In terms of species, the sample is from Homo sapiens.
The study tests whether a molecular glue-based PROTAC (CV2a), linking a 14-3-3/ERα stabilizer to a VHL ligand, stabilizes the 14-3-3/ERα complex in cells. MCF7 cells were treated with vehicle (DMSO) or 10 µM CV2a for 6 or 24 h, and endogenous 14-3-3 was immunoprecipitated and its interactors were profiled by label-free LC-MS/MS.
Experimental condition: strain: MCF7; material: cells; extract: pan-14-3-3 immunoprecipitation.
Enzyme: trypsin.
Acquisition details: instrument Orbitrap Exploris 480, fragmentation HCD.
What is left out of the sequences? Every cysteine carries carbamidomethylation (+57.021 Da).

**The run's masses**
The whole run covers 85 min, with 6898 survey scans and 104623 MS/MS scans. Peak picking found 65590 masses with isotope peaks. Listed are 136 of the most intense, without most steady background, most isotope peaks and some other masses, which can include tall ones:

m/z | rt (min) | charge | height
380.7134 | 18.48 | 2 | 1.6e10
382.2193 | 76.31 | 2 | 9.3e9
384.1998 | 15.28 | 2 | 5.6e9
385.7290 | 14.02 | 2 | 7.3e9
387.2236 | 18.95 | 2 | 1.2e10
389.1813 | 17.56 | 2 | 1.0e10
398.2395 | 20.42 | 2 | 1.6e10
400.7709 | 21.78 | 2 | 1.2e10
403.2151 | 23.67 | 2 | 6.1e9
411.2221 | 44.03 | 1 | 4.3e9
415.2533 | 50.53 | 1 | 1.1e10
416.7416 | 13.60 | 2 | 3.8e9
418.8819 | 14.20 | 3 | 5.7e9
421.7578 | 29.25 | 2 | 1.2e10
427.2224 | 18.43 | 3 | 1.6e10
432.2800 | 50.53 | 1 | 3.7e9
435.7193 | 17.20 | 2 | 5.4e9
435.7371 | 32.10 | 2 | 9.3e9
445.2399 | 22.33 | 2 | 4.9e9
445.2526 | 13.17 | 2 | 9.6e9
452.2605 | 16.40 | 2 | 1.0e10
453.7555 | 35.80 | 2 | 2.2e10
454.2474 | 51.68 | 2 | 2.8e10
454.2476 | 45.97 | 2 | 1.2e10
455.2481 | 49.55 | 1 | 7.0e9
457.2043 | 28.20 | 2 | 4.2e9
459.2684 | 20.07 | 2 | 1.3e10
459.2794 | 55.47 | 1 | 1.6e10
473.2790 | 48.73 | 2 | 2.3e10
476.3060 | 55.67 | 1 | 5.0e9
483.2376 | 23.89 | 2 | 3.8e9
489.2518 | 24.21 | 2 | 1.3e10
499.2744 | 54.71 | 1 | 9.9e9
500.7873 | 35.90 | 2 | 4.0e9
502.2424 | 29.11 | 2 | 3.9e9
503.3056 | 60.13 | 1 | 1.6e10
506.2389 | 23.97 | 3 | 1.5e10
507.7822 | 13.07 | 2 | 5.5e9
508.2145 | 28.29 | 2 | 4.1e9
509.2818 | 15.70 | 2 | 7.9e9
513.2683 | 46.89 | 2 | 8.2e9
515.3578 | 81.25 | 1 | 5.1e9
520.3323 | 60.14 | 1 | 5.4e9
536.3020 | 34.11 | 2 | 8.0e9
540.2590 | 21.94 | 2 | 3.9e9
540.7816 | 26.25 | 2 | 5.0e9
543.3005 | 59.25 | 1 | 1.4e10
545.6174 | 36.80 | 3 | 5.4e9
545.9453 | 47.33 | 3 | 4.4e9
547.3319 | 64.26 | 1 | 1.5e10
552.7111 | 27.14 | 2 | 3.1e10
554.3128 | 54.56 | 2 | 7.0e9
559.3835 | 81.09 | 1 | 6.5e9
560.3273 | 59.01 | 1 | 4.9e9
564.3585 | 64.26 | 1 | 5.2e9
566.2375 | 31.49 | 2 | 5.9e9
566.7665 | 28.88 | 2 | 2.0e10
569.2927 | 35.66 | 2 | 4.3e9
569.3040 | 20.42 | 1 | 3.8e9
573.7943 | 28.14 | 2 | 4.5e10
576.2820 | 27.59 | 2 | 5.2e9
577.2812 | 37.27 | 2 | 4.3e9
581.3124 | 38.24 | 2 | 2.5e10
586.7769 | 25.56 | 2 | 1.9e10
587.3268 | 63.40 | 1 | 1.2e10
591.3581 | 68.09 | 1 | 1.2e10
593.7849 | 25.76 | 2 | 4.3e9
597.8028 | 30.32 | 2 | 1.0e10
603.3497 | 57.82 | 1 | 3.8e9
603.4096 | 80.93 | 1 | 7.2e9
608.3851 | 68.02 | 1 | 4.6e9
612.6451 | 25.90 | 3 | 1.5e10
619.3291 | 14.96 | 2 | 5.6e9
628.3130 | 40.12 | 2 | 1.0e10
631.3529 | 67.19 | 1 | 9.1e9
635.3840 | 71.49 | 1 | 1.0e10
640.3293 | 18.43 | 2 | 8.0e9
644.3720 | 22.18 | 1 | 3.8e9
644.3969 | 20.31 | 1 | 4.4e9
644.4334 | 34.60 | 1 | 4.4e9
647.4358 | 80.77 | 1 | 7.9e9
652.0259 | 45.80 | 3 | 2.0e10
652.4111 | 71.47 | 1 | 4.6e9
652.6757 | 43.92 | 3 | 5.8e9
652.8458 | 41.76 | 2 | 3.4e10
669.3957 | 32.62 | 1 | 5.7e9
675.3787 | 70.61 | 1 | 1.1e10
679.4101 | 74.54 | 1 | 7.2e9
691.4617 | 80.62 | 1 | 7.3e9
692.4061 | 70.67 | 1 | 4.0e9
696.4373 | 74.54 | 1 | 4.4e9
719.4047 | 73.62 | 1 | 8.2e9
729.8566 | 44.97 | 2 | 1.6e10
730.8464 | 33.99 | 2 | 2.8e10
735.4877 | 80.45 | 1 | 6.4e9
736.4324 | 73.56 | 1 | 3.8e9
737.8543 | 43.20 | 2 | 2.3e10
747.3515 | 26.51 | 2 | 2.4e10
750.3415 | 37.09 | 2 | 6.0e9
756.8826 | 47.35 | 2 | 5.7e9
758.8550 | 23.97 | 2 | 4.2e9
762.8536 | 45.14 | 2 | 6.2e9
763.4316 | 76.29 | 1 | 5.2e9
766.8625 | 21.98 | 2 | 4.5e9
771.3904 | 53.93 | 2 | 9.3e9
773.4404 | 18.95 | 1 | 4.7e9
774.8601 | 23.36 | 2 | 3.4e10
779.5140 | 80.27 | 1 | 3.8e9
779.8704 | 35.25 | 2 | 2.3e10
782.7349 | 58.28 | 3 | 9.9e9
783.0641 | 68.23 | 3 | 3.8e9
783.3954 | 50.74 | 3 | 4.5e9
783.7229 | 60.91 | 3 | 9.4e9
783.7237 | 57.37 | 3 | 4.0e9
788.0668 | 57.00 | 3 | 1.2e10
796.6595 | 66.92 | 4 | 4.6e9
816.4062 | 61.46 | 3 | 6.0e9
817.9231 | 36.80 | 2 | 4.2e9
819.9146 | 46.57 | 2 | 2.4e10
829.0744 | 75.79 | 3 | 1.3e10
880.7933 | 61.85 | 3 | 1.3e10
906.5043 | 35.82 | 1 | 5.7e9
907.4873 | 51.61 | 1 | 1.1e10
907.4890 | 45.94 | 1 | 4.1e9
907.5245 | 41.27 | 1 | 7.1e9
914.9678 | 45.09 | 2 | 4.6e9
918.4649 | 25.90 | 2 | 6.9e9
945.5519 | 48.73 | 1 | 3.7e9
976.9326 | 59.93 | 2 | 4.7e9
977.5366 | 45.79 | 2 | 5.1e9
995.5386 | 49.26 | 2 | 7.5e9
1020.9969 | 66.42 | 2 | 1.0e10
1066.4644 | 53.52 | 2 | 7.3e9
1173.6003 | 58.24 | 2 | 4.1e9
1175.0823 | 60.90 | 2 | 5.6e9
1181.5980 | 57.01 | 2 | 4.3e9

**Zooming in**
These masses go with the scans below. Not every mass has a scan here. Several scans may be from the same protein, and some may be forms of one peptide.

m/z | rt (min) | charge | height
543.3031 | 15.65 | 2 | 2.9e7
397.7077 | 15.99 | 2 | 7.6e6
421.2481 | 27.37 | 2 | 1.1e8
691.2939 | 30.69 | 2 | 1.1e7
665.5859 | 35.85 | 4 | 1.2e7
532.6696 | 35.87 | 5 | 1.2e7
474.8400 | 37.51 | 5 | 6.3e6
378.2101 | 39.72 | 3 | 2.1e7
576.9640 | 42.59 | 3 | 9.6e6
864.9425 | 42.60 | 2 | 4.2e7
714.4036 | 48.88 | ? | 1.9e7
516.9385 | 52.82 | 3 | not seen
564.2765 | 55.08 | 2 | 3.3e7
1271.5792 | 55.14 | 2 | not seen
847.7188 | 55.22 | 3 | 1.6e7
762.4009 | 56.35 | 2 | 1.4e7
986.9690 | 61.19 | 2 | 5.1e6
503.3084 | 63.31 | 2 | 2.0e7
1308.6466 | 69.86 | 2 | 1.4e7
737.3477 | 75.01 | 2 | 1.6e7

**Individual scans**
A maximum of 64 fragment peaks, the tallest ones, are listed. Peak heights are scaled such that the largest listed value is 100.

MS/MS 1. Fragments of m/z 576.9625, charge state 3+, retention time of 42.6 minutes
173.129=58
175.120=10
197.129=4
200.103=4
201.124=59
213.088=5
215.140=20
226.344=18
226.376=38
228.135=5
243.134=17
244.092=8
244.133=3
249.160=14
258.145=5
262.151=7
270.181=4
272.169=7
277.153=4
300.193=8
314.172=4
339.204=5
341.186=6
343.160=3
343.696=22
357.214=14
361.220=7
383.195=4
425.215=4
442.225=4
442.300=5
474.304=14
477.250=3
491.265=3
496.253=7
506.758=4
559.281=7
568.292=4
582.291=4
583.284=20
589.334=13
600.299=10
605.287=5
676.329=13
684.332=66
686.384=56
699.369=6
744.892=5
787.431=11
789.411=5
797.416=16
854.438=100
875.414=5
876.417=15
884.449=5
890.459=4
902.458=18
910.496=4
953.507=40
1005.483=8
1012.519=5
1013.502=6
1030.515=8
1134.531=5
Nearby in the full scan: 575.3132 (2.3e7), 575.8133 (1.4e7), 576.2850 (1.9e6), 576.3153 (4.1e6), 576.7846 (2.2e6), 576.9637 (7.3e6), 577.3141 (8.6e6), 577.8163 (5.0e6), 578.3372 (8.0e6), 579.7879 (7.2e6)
Fragment matches: {"y1 +R": 175.120, "y2 +S": 262.151, "y3 +V": 361.220, "y4 +I": 474.304, "y5 +D": 589.334, "y6 +P": 686.384, "y6²⁺": 343.696, "y7 +T": 787.431, "y8 +D": 902.458, "y9 +Q": 1030.515, "y14³⁺": 496.253, "b2 +LE": 243.134, "b3 +A": 314.172, "b4 +Q": 442.225, "b6 +SA": 600.299, "b7 +V": 699.369, "y8-H2O": 884.449, "y9-H2O²⁺": 506.758, "b6-H2O": 582.291, "a2": 215.140, "internal-SAV": 258.145, "internal-IVS": 300.193, "internal-VQD": 343.160}
Peptide call: LEAQSAVQDTPDIVSR
Probability correct: 99%

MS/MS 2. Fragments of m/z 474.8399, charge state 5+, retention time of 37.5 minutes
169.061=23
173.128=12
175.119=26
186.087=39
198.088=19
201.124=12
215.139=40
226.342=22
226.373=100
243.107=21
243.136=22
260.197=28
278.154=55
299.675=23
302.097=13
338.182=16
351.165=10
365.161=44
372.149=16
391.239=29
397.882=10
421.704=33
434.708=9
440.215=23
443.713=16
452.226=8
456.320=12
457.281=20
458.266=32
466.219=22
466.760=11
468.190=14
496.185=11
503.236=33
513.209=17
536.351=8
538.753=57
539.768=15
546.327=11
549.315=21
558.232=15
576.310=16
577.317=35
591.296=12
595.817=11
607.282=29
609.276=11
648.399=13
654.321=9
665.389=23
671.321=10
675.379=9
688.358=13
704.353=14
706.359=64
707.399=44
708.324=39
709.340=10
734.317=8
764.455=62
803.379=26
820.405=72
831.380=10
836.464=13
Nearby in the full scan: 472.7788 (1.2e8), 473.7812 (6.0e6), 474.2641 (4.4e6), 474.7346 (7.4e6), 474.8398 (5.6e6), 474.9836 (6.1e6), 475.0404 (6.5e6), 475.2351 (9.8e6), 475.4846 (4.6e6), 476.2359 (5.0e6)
Fragment matches: {"y2 +LK": 260.197, "y5 +TAN": 546.327, "y6 +E": 675.379, "y6²⁺": 338.182, "y10²⁺": 595.817, "y15³⁺": 591.296, "y19⁵⁺": 452.226, "b2 +LE": 243.136, "a2": 215.139}
Peptide call: LEDQLHDLTDLHQHETANLK
Probability correct: 90%

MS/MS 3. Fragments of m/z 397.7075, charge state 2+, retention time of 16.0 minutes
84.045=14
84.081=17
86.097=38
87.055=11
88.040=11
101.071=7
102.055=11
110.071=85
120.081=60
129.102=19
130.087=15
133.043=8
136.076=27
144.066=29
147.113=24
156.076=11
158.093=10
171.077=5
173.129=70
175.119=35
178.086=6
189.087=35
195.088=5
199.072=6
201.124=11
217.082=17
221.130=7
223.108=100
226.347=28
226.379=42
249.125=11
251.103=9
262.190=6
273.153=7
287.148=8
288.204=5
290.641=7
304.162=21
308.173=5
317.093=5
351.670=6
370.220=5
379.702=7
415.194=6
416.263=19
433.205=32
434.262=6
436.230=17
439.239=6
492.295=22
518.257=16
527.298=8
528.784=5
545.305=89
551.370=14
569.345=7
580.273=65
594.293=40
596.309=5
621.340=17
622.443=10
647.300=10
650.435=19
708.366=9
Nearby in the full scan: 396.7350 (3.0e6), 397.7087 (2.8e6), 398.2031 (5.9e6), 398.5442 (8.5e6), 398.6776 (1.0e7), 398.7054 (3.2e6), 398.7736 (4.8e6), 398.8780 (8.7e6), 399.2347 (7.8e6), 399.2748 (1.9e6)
Fragment matches: {"y1 +K": 147.113, "y4 +SSI": 434.262, "y5 +C": 594.293, "b2 +SL": 201.124, "y1-H2O": 129.102, "y1-NH3": 130.087, "a2": 173.129, "immonium K-NH3": 84.081, "immonium L/I": 86.097, "immonium C(cam)": 133.043}
Peptide call: SLCSSIK
Probability correct: 25%

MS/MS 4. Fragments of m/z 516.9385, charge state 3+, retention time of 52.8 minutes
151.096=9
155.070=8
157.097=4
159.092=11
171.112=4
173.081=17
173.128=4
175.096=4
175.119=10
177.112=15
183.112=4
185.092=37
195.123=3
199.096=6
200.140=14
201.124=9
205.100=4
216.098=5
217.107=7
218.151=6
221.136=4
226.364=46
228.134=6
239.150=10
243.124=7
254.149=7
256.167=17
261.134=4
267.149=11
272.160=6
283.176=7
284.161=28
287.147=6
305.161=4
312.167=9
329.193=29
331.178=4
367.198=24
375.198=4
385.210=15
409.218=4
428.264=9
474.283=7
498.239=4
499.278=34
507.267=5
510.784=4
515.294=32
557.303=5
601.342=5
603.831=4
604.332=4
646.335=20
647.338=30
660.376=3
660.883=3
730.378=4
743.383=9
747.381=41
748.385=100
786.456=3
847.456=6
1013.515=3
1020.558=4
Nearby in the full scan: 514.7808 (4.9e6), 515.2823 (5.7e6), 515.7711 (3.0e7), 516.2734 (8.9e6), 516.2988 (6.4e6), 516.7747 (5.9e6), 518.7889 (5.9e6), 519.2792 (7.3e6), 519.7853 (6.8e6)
Fragment matches: {"y5": 557.303, "y6 +W": 743.383, "y9 +AAQ": 1013.515, "y9²⁺": 507.267, "a2": 267.149, "immonium W": 159.092}
Peptide call: FFQLAAQWSSHVK
Probability correct: 90%

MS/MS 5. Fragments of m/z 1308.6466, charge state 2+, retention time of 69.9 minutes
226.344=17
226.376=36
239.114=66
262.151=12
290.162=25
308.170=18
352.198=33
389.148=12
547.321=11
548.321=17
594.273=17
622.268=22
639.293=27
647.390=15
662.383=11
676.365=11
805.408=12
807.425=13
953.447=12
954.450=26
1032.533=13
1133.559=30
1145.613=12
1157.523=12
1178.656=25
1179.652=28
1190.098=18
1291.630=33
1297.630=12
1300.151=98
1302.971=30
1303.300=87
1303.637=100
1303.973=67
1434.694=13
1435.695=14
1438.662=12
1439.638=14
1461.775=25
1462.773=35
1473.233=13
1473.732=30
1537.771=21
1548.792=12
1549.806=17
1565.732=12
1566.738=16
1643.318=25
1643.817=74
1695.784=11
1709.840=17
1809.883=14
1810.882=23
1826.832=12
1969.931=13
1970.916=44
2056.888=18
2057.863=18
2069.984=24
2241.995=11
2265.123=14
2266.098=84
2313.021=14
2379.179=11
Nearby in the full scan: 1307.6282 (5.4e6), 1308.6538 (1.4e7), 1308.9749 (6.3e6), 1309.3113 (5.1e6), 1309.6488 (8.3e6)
Fragment matches: {"y2 +SR": 262.151, "y6": 662.383, "y11": 1178.656, "y14 +PAD": 1461.775, "y15 +S": 1548.792, "y17 +TC": 1809.883, "y18 +C": 1969.931, "y21 +PVV": 2265.123, "b2 +HT": 239.114, "b3 +L": 352.198, "b5 +PV": 548.321, "b6 +V": 647.390, "b7 +C": 807.425, "b13": 1438.662, "p-NH3²⁺": 1300.151, "y11+i": 1179.652, "y14+i": 1462.773, "y15+i": 1549.806, "y17+i": 1810.882}
Peptide call: HTLPVVCTCSPADVQAAFSTIVSR
Probability correct: 90%
Probably mixed in: QMELHPDKPPILLVAGKDDMEMCELNLEETGLTR/3 at m/z 1308.31, with b3 389.148, y5 547.321, b5 639.293, y6 676.365, y7 805.408, y9 1032.533, y10 1145.613, y12 1434.694, y13 1565.732

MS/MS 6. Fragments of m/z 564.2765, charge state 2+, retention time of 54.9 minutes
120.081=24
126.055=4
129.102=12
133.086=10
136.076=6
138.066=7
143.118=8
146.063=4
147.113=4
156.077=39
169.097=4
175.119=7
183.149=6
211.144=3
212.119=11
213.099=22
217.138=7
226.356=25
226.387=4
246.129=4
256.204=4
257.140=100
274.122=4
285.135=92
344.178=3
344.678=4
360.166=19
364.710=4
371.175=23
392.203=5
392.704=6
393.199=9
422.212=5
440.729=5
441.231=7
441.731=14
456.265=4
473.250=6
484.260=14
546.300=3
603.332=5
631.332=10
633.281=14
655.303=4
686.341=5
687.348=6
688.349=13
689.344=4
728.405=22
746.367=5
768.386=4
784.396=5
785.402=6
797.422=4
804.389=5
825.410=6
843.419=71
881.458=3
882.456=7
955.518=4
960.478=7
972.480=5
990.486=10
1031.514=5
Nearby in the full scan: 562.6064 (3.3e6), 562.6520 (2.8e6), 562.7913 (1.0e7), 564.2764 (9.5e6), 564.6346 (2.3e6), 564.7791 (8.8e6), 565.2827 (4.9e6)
Fragment matches: {"y1 +H": 156.077, "y2 +G": 213.099, "y3 +F": 360.166, "y4 +I": 473.250, "y5 +C": 633.281, "y6 +I": 746.367, "y7 +P": 843.419, "y7²⁺": 422.212, "y8 +F": 990.486, "b2 +HF": 285.135, "b5 +PIC": 655.303, "b6 +I": 768.386, "b8 +FG": 972.480, "y1-H2O": 138.066, "a2": 257.140, "internal-PI-CO": 183.149, "internal-PI": 211.144, "internal-IC-CO": 246.129, "internal-IC": 274.122, "internal-PIC": 371.175, "internal-PICI": 484.260, "internal-PICIF": 631.332, "internal-PICIFG": 688.349, "immonium F": 120.081}
Peptide call: HFPICIFGH
Probability correct: 99%

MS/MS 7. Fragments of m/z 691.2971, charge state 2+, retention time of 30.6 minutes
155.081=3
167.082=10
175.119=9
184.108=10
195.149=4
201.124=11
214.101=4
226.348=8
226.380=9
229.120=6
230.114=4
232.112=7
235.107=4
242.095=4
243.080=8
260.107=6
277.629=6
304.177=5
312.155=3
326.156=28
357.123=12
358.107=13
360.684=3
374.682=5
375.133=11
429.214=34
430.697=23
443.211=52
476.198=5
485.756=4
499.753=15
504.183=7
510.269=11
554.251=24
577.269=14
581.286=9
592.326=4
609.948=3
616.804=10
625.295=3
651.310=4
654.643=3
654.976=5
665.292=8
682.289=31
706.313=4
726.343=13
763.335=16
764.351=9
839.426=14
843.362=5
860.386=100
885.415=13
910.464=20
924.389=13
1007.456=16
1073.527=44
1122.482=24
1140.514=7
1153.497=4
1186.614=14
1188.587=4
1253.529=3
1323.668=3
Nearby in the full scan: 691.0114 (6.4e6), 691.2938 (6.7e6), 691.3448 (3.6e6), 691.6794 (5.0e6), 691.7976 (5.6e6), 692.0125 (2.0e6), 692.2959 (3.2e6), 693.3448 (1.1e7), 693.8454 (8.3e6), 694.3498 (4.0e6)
Fragment matches: {"y1 +R": 175.119, "y5": 577.269, "y6 +E": 706.313, "y7 +G": 763.335, "y8 +P": 860.386, "y8²⁺": 430.697, "y9 +F": 1007.456, "y10 +D": 1122.482, "y11 +M": 1253.529, "b2 +QM": 260.107, "b3 +D": 375.133, "y8-NH3": 843.362, "b2-H2O": 242.095, "b2-NH3": 243.080, "b3-H2O": 357.123, "b3-NH3": 358.107, "a2": 232.112, "p-H2O²⁺": 682.289}
Peptide call: QMDFPGESSNNR
Probability correct: 99%
Probably mixed in: RHEMPPHIYAITDTAYR/3 at m/z 691.01, with y4 510.269, b4 554.251, y5 625.295, y6 726.343, y7 839.426, b7 885.415, y8 910.464, y9 1073.527, y10 1186.614, y11 1323.668

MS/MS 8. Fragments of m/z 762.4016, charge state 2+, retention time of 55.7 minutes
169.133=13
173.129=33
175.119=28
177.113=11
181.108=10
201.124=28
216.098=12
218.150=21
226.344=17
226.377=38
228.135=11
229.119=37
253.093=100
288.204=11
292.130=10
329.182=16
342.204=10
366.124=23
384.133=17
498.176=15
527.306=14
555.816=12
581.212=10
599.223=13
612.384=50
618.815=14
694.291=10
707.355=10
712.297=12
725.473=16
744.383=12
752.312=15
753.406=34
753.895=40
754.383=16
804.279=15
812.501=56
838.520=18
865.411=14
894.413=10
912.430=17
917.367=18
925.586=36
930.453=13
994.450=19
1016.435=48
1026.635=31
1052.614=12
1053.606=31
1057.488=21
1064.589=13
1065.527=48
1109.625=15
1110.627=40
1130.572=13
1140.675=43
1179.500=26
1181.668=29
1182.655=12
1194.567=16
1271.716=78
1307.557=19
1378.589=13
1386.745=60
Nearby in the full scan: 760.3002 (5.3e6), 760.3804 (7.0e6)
Fragment matches: {"y1 +R": 175.119, "y2 +I": 288.204, "y5 +PLN": 612.384, "y6 +L": 725.473, "y7 +S": 812.501, "y8 +L": 925.586, "y9 +T": 1026.635, "y10 +N": 1140.675, "y11 +M": 1271.716, "y12 +D": 1386.745, "b2 +HD": 253.093, "b3 +M": 384.133, "b4 +N": 498.176, "b5 +T": 599.223, "b8 +LSL": 912.430, "b3-H2O": 366.124, "b5-H2O": 581.212, "b8-H2O": 894.413, "p-H2O²⁺": 753.406, "p-NH3²⁺": 753.895, "internal-LS-CO": 173.129, "internal-LS": 201.124, "internal-NT": 216.098, "internal-LN": 228.135, "internal-NTL": 329.182}
Peptide call: HDMNTLSLPLNIR
Probability correct: 99%

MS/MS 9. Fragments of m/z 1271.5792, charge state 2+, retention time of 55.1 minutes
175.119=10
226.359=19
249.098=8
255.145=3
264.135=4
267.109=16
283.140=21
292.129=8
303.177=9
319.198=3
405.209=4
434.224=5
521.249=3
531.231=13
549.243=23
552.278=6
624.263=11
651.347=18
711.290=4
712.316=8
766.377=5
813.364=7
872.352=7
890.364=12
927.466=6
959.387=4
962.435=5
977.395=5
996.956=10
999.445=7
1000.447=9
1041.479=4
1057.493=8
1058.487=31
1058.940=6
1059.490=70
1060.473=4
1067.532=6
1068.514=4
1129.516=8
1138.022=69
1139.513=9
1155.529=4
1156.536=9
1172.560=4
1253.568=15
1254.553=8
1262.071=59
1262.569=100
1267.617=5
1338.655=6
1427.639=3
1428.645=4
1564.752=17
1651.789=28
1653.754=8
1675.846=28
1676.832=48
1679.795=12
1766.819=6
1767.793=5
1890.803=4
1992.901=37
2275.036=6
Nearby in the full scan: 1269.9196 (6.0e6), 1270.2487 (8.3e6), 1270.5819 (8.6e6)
Fragment matches: {"y1 +R": 175.119, "y3 +TE": 405.209, "y4 +F": 552.278, "y5 +V": 651.347, "y6 +D": 766.377, "y9 +STL": 1067.532, "y11 +EA": 1267.617, "y12 +A": 1338.655, "y14 +PE": 1564.752, "y15 +S": 1651.789, "y16 +D": 1766.819, "y18 +PE": 1992.901, "y18²⁺": 996.956, "y21 +PGQ": 2275.036, "y21²⁺": 1138.022, "b2 +EH": 267.109, "b5 +PGQ": 549.243, "b8 +PED": 890.364, "b9 +S": 977.395, "b18": 1890.803, "y21-NH3²⁺": 1129.516, "b2-H2O": 249.098, "b5-H2O": 531.231, "b8-H2O": 872.352, "b9-H2O": 959.387, "a5": 521.249, "p-H2O²⁺": 1262.071, "p-NH3²⁺": 1262.569, "internal-PGQ": 283.140, "internal-PGQPED": 624.263}
Peptide call: EHPGQPEDSPEAEASTLDVFTER as its M+1 isotope
Probability correct: 99%

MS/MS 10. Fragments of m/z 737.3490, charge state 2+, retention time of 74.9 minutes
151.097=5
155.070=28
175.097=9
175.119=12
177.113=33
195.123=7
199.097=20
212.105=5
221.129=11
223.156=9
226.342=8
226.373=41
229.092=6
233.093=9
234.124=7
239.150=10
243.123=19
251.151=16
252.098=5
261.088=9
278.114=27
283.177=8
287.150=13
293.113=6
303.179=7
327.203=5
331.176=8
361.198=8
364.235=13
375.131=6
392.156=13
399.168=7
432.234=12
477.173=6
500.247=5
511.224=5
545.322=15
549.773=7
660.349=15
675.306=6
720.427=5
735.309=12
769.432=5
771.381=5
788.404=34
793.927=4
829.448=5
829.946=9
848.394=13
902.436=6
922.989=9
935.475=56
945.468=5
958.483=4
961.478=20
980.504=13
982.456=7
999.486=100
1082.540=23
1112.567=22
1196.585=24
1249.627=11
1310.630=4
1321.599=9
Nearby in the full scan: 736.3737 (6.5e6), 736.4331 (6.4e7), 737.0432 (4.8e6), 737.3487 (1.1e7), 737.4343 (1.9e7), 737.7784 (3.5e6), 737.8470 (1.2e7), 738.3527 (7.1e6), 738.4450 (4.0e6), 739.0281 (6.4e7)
Fragment matches: {"y1 +R": 175.119, "y2 +W": 361.198, "y3 +A": 432.234, "y4 +L": 545.322, "y5 +D": 660.349, "y6 +Q": 788.404, "y7 +F": 935.475, "y8 +F": 1082.540, "y9 +N": 1196.585, "y10 +N": 1310.630, "b2 +YN": 278.114, "b3 +N": 392.156, "y6-NH3": 771.381, "b2-NH3": 261.088, "b3-NH3": 375.131}
Peptide call: YNNFFQDLAWR
Probability correct: 99%

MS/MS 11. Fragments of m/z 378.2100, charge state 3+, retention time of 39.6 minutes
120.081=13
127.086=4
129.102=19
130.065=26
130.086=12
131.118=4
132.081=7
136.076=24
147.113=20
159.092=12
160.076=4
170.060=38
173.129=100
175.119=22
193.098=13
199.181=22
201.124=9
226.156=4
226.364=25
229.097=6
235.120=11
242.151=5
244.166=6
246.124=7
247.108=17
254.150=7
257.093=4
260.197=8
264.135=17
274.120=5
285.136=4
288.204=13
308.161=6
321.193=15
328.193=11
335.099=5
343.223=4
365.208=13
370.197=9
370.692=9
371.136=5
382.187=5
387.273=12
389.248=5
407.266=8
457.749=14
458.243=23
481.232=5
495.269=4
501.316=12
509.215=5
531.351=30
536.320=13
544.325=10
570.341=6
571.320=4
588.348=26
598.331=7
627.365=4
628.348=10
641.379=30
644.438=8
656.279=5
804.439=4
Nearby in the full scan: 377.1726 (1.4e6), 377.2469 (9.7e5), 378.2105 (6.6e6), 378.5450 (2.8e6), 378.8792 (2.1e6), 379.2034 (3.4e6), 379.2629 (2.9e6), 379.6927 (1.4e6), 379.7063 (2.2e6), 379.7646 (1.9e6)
Fragment matches: {"y1 +K": 147.113, "y2 +L": 260.197, "y3 +F": 407.266, "y4 +H": 544.325, "y5 +P": 641.379, "y5²⁺": 321.193, "y6 +Y": 804.439, "b2 +SL": 201.124, "y1-H2O": 129.102, "y1-NH3": 130.086, "y7-NH3²⁺": 458.243, "a2": 173.129, "internal-PHF": 382.187, "internal-PHFL": 495.269, "immonium F": 120.081, "immonium Y": 136.076}
Peptide call: SLQYPHFLK
Probability correct: 99%

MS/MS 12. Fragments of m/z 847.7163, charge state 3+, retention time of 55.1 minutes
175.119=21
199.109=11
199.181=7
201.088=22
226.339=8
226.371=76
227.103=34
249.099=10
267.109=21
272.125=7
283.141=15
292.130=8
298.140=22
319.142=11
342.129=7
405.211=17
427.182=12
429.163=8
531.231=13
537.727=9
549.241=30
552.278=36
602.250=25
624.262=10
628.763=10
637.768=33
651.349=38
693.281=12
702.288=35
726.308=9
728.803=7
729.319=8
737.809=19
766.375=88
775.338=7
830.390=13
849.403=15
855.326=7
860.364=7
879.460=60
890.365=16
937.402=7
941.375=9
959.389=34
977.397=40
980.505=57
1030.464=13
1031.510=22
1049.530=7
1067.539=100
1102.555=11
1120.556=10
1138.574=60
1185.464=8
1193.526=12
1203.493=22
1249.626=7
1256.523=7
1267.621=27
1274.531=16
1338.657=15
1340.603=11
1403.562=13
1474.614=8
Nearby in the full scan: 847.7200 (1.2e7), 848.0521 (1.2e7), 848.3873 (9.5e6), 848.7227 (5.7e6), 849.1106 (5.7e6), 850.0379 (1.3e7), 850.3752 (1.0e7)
Fragment matches: {"y1 +R": 175.119, "y3 +TE": 405.211, "y4 +F": 552.278, "y5 +V": 651.349, "y6 +D": 766.375, "y7 +L": 879.460, "y8 +T": 980.505, "y9 +S": 1067.539, "y10 +A": 1138.574, "y11 +E": 1267.621, "y12 +A": 1338.657, "b2 +EH": 267.109, "b5 +PGQ": 549.241, "b7 +PE": 775.338, "b8 +D": 890.365, "b9 +S": 977.397, "b10²⁺ +P": 537.727, "b11 +E": 1203.493, "b11²⁺": 602.250, "b12 +A": 1274.531, "b12²⁺": 637.768, "b13 +E": 1403.562, "b13²⁺": 702.288, "b14 +A": 1474.614, "b14²⁺": 737.809, "y9-H2O": 1049.530, "y10-H2O": 1120.556, "b2-H2O": 249.099, "b5-H2O": 531.231, "b9-H2O": 959.389, "b12-H2O": 1256.523, "b12-H2O²⁺": 628.763, "b13-H2O²⁺": 693.281, "b14-H2O²⁺": 728.803, "internal-PE-CO": 199.109, "internal-EA": 201.088, "internal-PE": 227.103, "internal-AEA": 272.125, "internal-PGQ": 283.141, "internal-PEA": 298.140, "internal-PED": 342.129, "internal-PEAE": 427.182, "internal-PEDS": 429.163, "internal-PGQPED": 624.262}
Peptide call: EHPGQPEDSPEAEASTLDVFTER
Probability correct: 99%

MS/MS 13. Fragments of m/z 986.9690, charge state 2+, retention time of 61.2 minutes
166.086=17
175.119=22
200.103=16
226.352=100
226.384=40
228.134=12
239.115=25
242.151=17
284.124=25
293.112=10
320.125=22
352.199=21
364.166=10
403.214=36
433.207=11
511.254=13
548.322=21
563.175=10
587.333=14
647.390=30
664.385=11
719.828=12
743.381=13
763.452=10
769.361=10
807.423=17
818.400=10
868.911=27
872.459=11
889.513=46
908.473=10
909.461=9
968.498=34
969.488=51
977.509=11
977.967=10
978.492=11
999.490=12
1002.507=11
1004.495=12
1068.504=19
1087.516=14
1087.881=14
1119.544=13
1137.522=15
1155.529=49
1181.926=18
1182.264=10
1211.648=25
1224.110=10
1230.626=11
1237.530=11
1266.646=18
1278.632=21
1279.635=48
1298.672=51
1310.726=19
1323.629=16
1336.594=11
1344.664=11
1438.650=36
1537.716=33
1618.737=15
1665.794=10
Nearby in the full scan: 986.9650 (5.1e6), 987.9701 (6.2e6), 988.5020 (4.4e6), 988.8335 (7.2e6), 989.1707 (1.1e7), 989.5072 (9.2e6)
Against scan 5, this peptide measures about 643.36 Da lighter. The peaks in common include that scan's b2, b3, b5, b6, b7 and b13.
Fragment matches: {"y1 +F": 166.086, "y8": 818.400, "b2 +HT": 239.115, "b3 +L": 352.199, "b5 +PV": 548.322, "b6 +V": 647.390, "b7 +C": 807.423, "b8 +T": 908.473, "b9 +C": 1068.504, "b10 +S": 1155.529, "b12 +PA": 1323.629, "b13 +D": 1438.650, "b13²⁺": 719.828, "b14 +V": 1537.716, "b14²⁺": 769.361, "b15 +Q": 1665.794, "b16²⁺ +A": 868.911, "b10-H2O": 1137.522, "p-H2O²⁺": 977.967, "internal-PAD": 284.124, "internal-PADVQ": 511.254}
Peptide call: HTLPVVCTCSPADVQAAF
Probability correct: 99%

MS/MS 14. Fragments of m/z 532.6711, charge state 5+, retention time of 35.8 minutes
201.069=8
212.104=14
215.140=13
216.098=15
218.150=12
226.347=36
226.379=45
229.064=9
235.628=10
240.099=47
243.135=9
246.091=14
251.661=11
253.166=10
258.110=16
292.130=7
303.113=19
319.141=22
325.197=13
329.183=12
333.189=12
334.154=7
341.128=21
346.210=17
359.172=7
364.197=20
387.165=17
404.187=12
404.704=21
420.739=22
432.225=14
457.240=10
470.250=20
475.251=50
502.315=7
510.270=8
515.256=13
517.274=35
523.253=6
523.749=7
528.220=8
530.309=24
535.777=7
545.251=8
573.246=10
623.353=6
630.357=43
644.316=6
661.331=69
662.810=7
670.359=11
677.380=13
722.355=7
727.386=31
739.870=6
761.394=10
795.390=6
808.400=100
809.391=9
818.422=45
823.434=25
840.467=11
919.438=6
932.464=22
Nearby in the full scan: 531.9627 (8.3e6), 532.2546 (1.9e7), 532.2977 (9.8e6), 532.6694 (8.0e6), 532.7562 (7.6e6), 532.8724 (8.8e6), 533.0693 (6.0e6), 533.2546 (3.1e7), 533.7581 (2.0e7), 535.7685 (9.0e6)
Fragment matches: {"y3 +SAR": 333.189, "y4 +H": 470.250, "y4²⁺": 235.628, "y6 +SI": 670.359, "y7 +G": 727.386, "y7²⁺": 364.197, "y7³⁺": 243.135, "y8 +I": 840.467, "y8²⁺": 420.739, "b4": 530.309, "b5 +F": 677.380, "b7²⁺ +EG": 432.225, "b14²⁺": 795.390, "b2-NH3": 253.166, "b13-H2O²⁺": 722.355, "a4": 502.315}
Peptide call: LRPYFEGLSHSSSQTEIGSIHSAR
Probability correct: 90%
Probably mixed in: MNGMLLNDR/2 at m/z 532.25, with b2 246.091, b3 303.113, y3 404.187, y4 517.274, y5 630.357, y6 761.394, y7 818.422, y8 932.464

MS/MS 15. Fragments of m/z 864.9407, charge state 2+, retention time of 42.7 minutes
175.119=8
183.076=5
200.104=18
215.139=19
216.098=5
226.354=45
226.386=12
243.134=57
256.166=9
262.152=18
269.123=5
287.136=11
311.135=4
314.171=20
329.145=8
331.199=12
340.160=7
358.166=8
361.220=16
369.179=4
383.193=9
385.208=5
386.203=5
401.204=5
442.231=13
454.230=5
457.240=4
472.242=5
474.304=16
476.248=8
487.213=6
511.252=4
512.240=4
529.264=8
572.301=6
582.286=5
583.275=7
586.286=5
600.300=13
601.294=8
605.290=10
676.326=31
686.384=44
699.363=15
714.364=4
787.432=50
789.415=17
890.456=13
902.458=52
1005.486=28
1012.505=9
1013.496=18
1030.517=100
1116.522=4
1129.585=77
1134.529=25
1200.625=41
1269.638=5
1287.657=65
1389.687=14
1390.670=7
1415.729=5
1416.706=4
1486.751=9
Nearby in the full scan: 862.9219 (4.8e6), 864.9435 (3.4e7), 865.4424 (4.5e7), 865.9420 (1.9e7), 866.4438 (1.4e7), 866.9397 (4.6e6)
Same neutral mass as scan 1, at another charge and at about the same time. Shared peaks include that scan's y1, y2, y3, y4, y6, y7, y8 and y9.
Fragment matches: {"y1 +R": 175.119, "y2 +S": 262.152, "y3 +V": 361.220, "y4 +I": 474.304, "y6 +PD": 686.384, "y7 +T": 787.432, "y8 +D": 902.458, "y9 +Q": 1030.517, "y10 +V": 1129.585, "y11 +A": 1200.625, "y12 +S": 1287.657, "y14 +AQ": 1486.751, "b2 +LE": 243.134, "b3 +A": 314.171, "b4 +Q": 442.231, "b5 +S": 529.264, "b6 +A": 600.300, "b7 +V": 699.363, "y5-NH3": 572.301, "y9-H2O": 1012.505, "y9-NH3": 1013.496, "y12-H2O": 1269.638, "b5-H2O": 511.252, "b5-NH3": 512.240, "b6-H2O": 582.286, "b6-NH3": 583.275, "a2": 215.139, "internal-AQ": 200.104, "internal-QS": 216.098, "internal-AQS-H2O": 269.123, "internal-AQS": 287.136, "internal-EAQ-H2O": 311.135, "internal-EAQ": 329.145, "internal-QSAV": 386.203}
Peptide call: LEAQSAVQDTPDIVSR
Probability correct: 99%

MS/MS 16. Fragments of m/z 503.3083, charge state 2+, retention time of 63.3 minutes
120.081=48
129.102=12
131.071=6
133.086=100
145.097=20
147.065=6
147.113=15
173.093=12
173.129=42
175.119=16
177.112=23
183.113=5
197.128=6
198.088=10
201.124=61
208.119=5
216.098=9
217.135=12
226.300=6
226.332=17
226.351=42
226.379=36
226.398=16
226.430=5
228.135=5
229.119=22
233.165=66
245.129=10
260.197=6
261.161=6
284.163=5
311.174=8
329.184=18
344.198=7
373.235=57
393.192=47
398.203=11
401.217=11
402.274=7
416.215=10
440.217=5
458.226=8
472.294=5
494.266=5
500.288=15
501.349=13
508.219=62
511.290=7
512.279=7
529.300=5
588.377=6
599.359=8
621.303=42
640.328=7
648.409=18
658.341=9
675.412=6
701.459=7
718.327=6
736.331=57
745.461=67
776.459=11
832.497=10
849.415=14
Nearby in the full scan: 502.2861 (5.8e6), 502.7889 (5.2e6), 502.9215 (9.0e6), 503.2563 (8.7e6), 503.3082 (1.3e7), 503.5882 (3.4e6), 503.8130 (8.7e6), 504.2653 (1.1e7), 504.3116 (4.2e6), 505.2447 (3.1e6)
Fragment matches: {"y1 +K": 147.113, "y4 +GVV": 402.274, "y6 +FV": 648.409, "y7 +P": 745.461, "y7²⁺": 373.235, "b2 +FI": 261.161, "y1-H2O": 129.102, "a2": 233.165, "internal-PFV": 344.198, "internal-PFVG": 401.217, "internal-PFVGV": 500.288, "internal-PFVGVV": 599.359, "immonium F": 120.081}
Peptide call: FIPFVGVVK
Probability correct: 98%
Probably mixed in: TVQSLEIDLDSMR/3 at m/z 502.92, with y1 175.119, b2 201.124, b3 329.184, y3 393.192, b4 416.215, y4 508.219, b5 529.300, y5 621.303, b6 658.341, y6 736.331, y7 849.415

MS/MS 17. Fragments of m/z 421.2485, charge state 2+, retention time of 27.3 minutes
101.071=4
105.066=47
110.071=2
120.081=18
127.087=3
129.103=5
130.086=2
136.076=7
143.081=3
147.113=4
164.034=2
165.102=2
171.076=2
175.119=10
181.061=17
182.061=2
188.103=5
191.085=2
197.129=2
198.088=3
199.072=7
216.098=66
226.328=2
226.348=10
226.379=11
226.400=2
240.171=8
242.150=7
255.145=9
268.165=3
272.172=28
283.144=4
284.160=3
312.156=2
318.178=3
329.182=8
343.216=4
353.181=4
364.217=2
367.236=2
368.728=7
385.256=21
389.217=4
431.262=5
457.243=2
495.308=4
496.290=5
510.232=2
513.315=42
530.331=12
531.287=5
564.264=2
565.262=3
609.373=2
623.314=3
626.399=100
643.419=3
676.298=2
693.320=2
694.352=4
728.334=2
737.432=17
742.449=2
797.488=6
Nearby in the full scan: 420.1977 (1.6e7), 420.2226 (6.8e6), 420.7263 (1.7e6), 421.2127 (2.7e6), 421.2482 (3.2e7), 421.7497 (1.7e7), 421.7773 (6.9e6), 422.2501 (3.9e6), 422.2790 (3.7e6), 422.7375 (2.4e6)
Fragment matches: {"y1 +R": 175.119, "y2 +P": 272.172, "y3 +I": 385.256, "y4 +Q": 513.315, "y5 +L": 626.399, "b2 +SQ": 216.098, "b3 +L": 329.182, "b4 +Q": 457.243, "y2-NH3": 255.145, "y4-H2O": 495.308, "y4-NH3": 496.290, "y5-NH3": 609.373, "y6-NH3": 737.432, "b2-H2O": 198.088, "b2-NH3": 199.072, "b3-NH3": 312.156, "a2": 188.103, "internal-QL": 242.150, "immonium Q": 101.071}
Peptide call: SQLQIPR
Probability correct: 99%

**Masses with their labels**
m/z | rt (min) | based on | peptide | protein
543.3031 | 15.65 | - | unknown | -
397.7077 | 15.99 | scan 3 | SLCSSIK (only a guess) | PACS2, if the peptide is right
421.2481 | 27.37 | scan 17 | SQLQIPR | PACS2
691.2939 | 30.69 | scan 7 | QMDFPGESSNNR | ZNF638
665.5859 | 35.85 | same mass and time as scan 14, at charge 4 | LRPYFEGLSHSSSQTEIGSIHSAR | PACS2
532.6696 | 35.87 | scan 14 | LRPYFEGLSHSSSQTEIGSIHSAR | PACS2
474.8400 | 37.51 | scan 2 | LEDQLHDLTDLHQHETANLK | TMCC3
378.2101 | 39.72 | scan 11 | SLQYPHFLK | PACS2 (or a close relative)
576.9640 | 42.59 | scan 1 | LEAQSAVQDTPDIVSR | PACS2
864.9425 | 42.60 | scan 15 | LEAQSAVQDTPDIVSR | PACS2
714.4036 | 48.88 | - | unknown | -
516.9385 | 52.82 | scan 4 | FFQLAAQWSSHVK | PACS2
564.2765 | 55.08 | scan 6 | HFPICIFGH | PACS2
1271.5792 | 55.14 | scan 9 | EHPGQPEDSPEAEASTLDVFTER as its M+1 isotope | PACS2
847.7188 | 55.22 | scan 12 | EHPGQPEDSPEAEASTLDVFTER | PACS2
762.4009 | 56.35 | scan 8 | HDMNTLSLPLNIR | TMCC3
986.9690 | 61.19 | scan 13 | HTLPVVCTCSPADVQAAF | PACS2
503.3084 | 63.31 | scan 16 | FIPFVGVVK | PACS2
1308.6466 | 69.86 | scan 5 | HTLPVVCTCSPADVQAAFSTIVSR | PACS2
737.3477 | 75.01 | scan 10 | YNNFFQDLAWR | PACS2

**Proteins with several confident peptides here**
- Scans 1, 4, 5, 6, 9, 10, 11, 12, 13, 14, 15, 16 and 17: 11 peptides of Phosphofurin acidic cluster sorting protein 2 (PACS2, Q86VP3). These scans cover residues 97-105, 319-342, 382-404, 464-470, 511-534, 605-615, 621-636, 672-680 and 863-884 of its 889 residues. 1 of the peptides could also come from a close relative. Scan 3 may belong here too.
- Scans 2 and 8: 2 peptides of Transmembrane and coiled-coil domain protein 3 (TMCC3, Q9ULS5). These scans cover residues 30-42 and 336-355 of its 477 residues.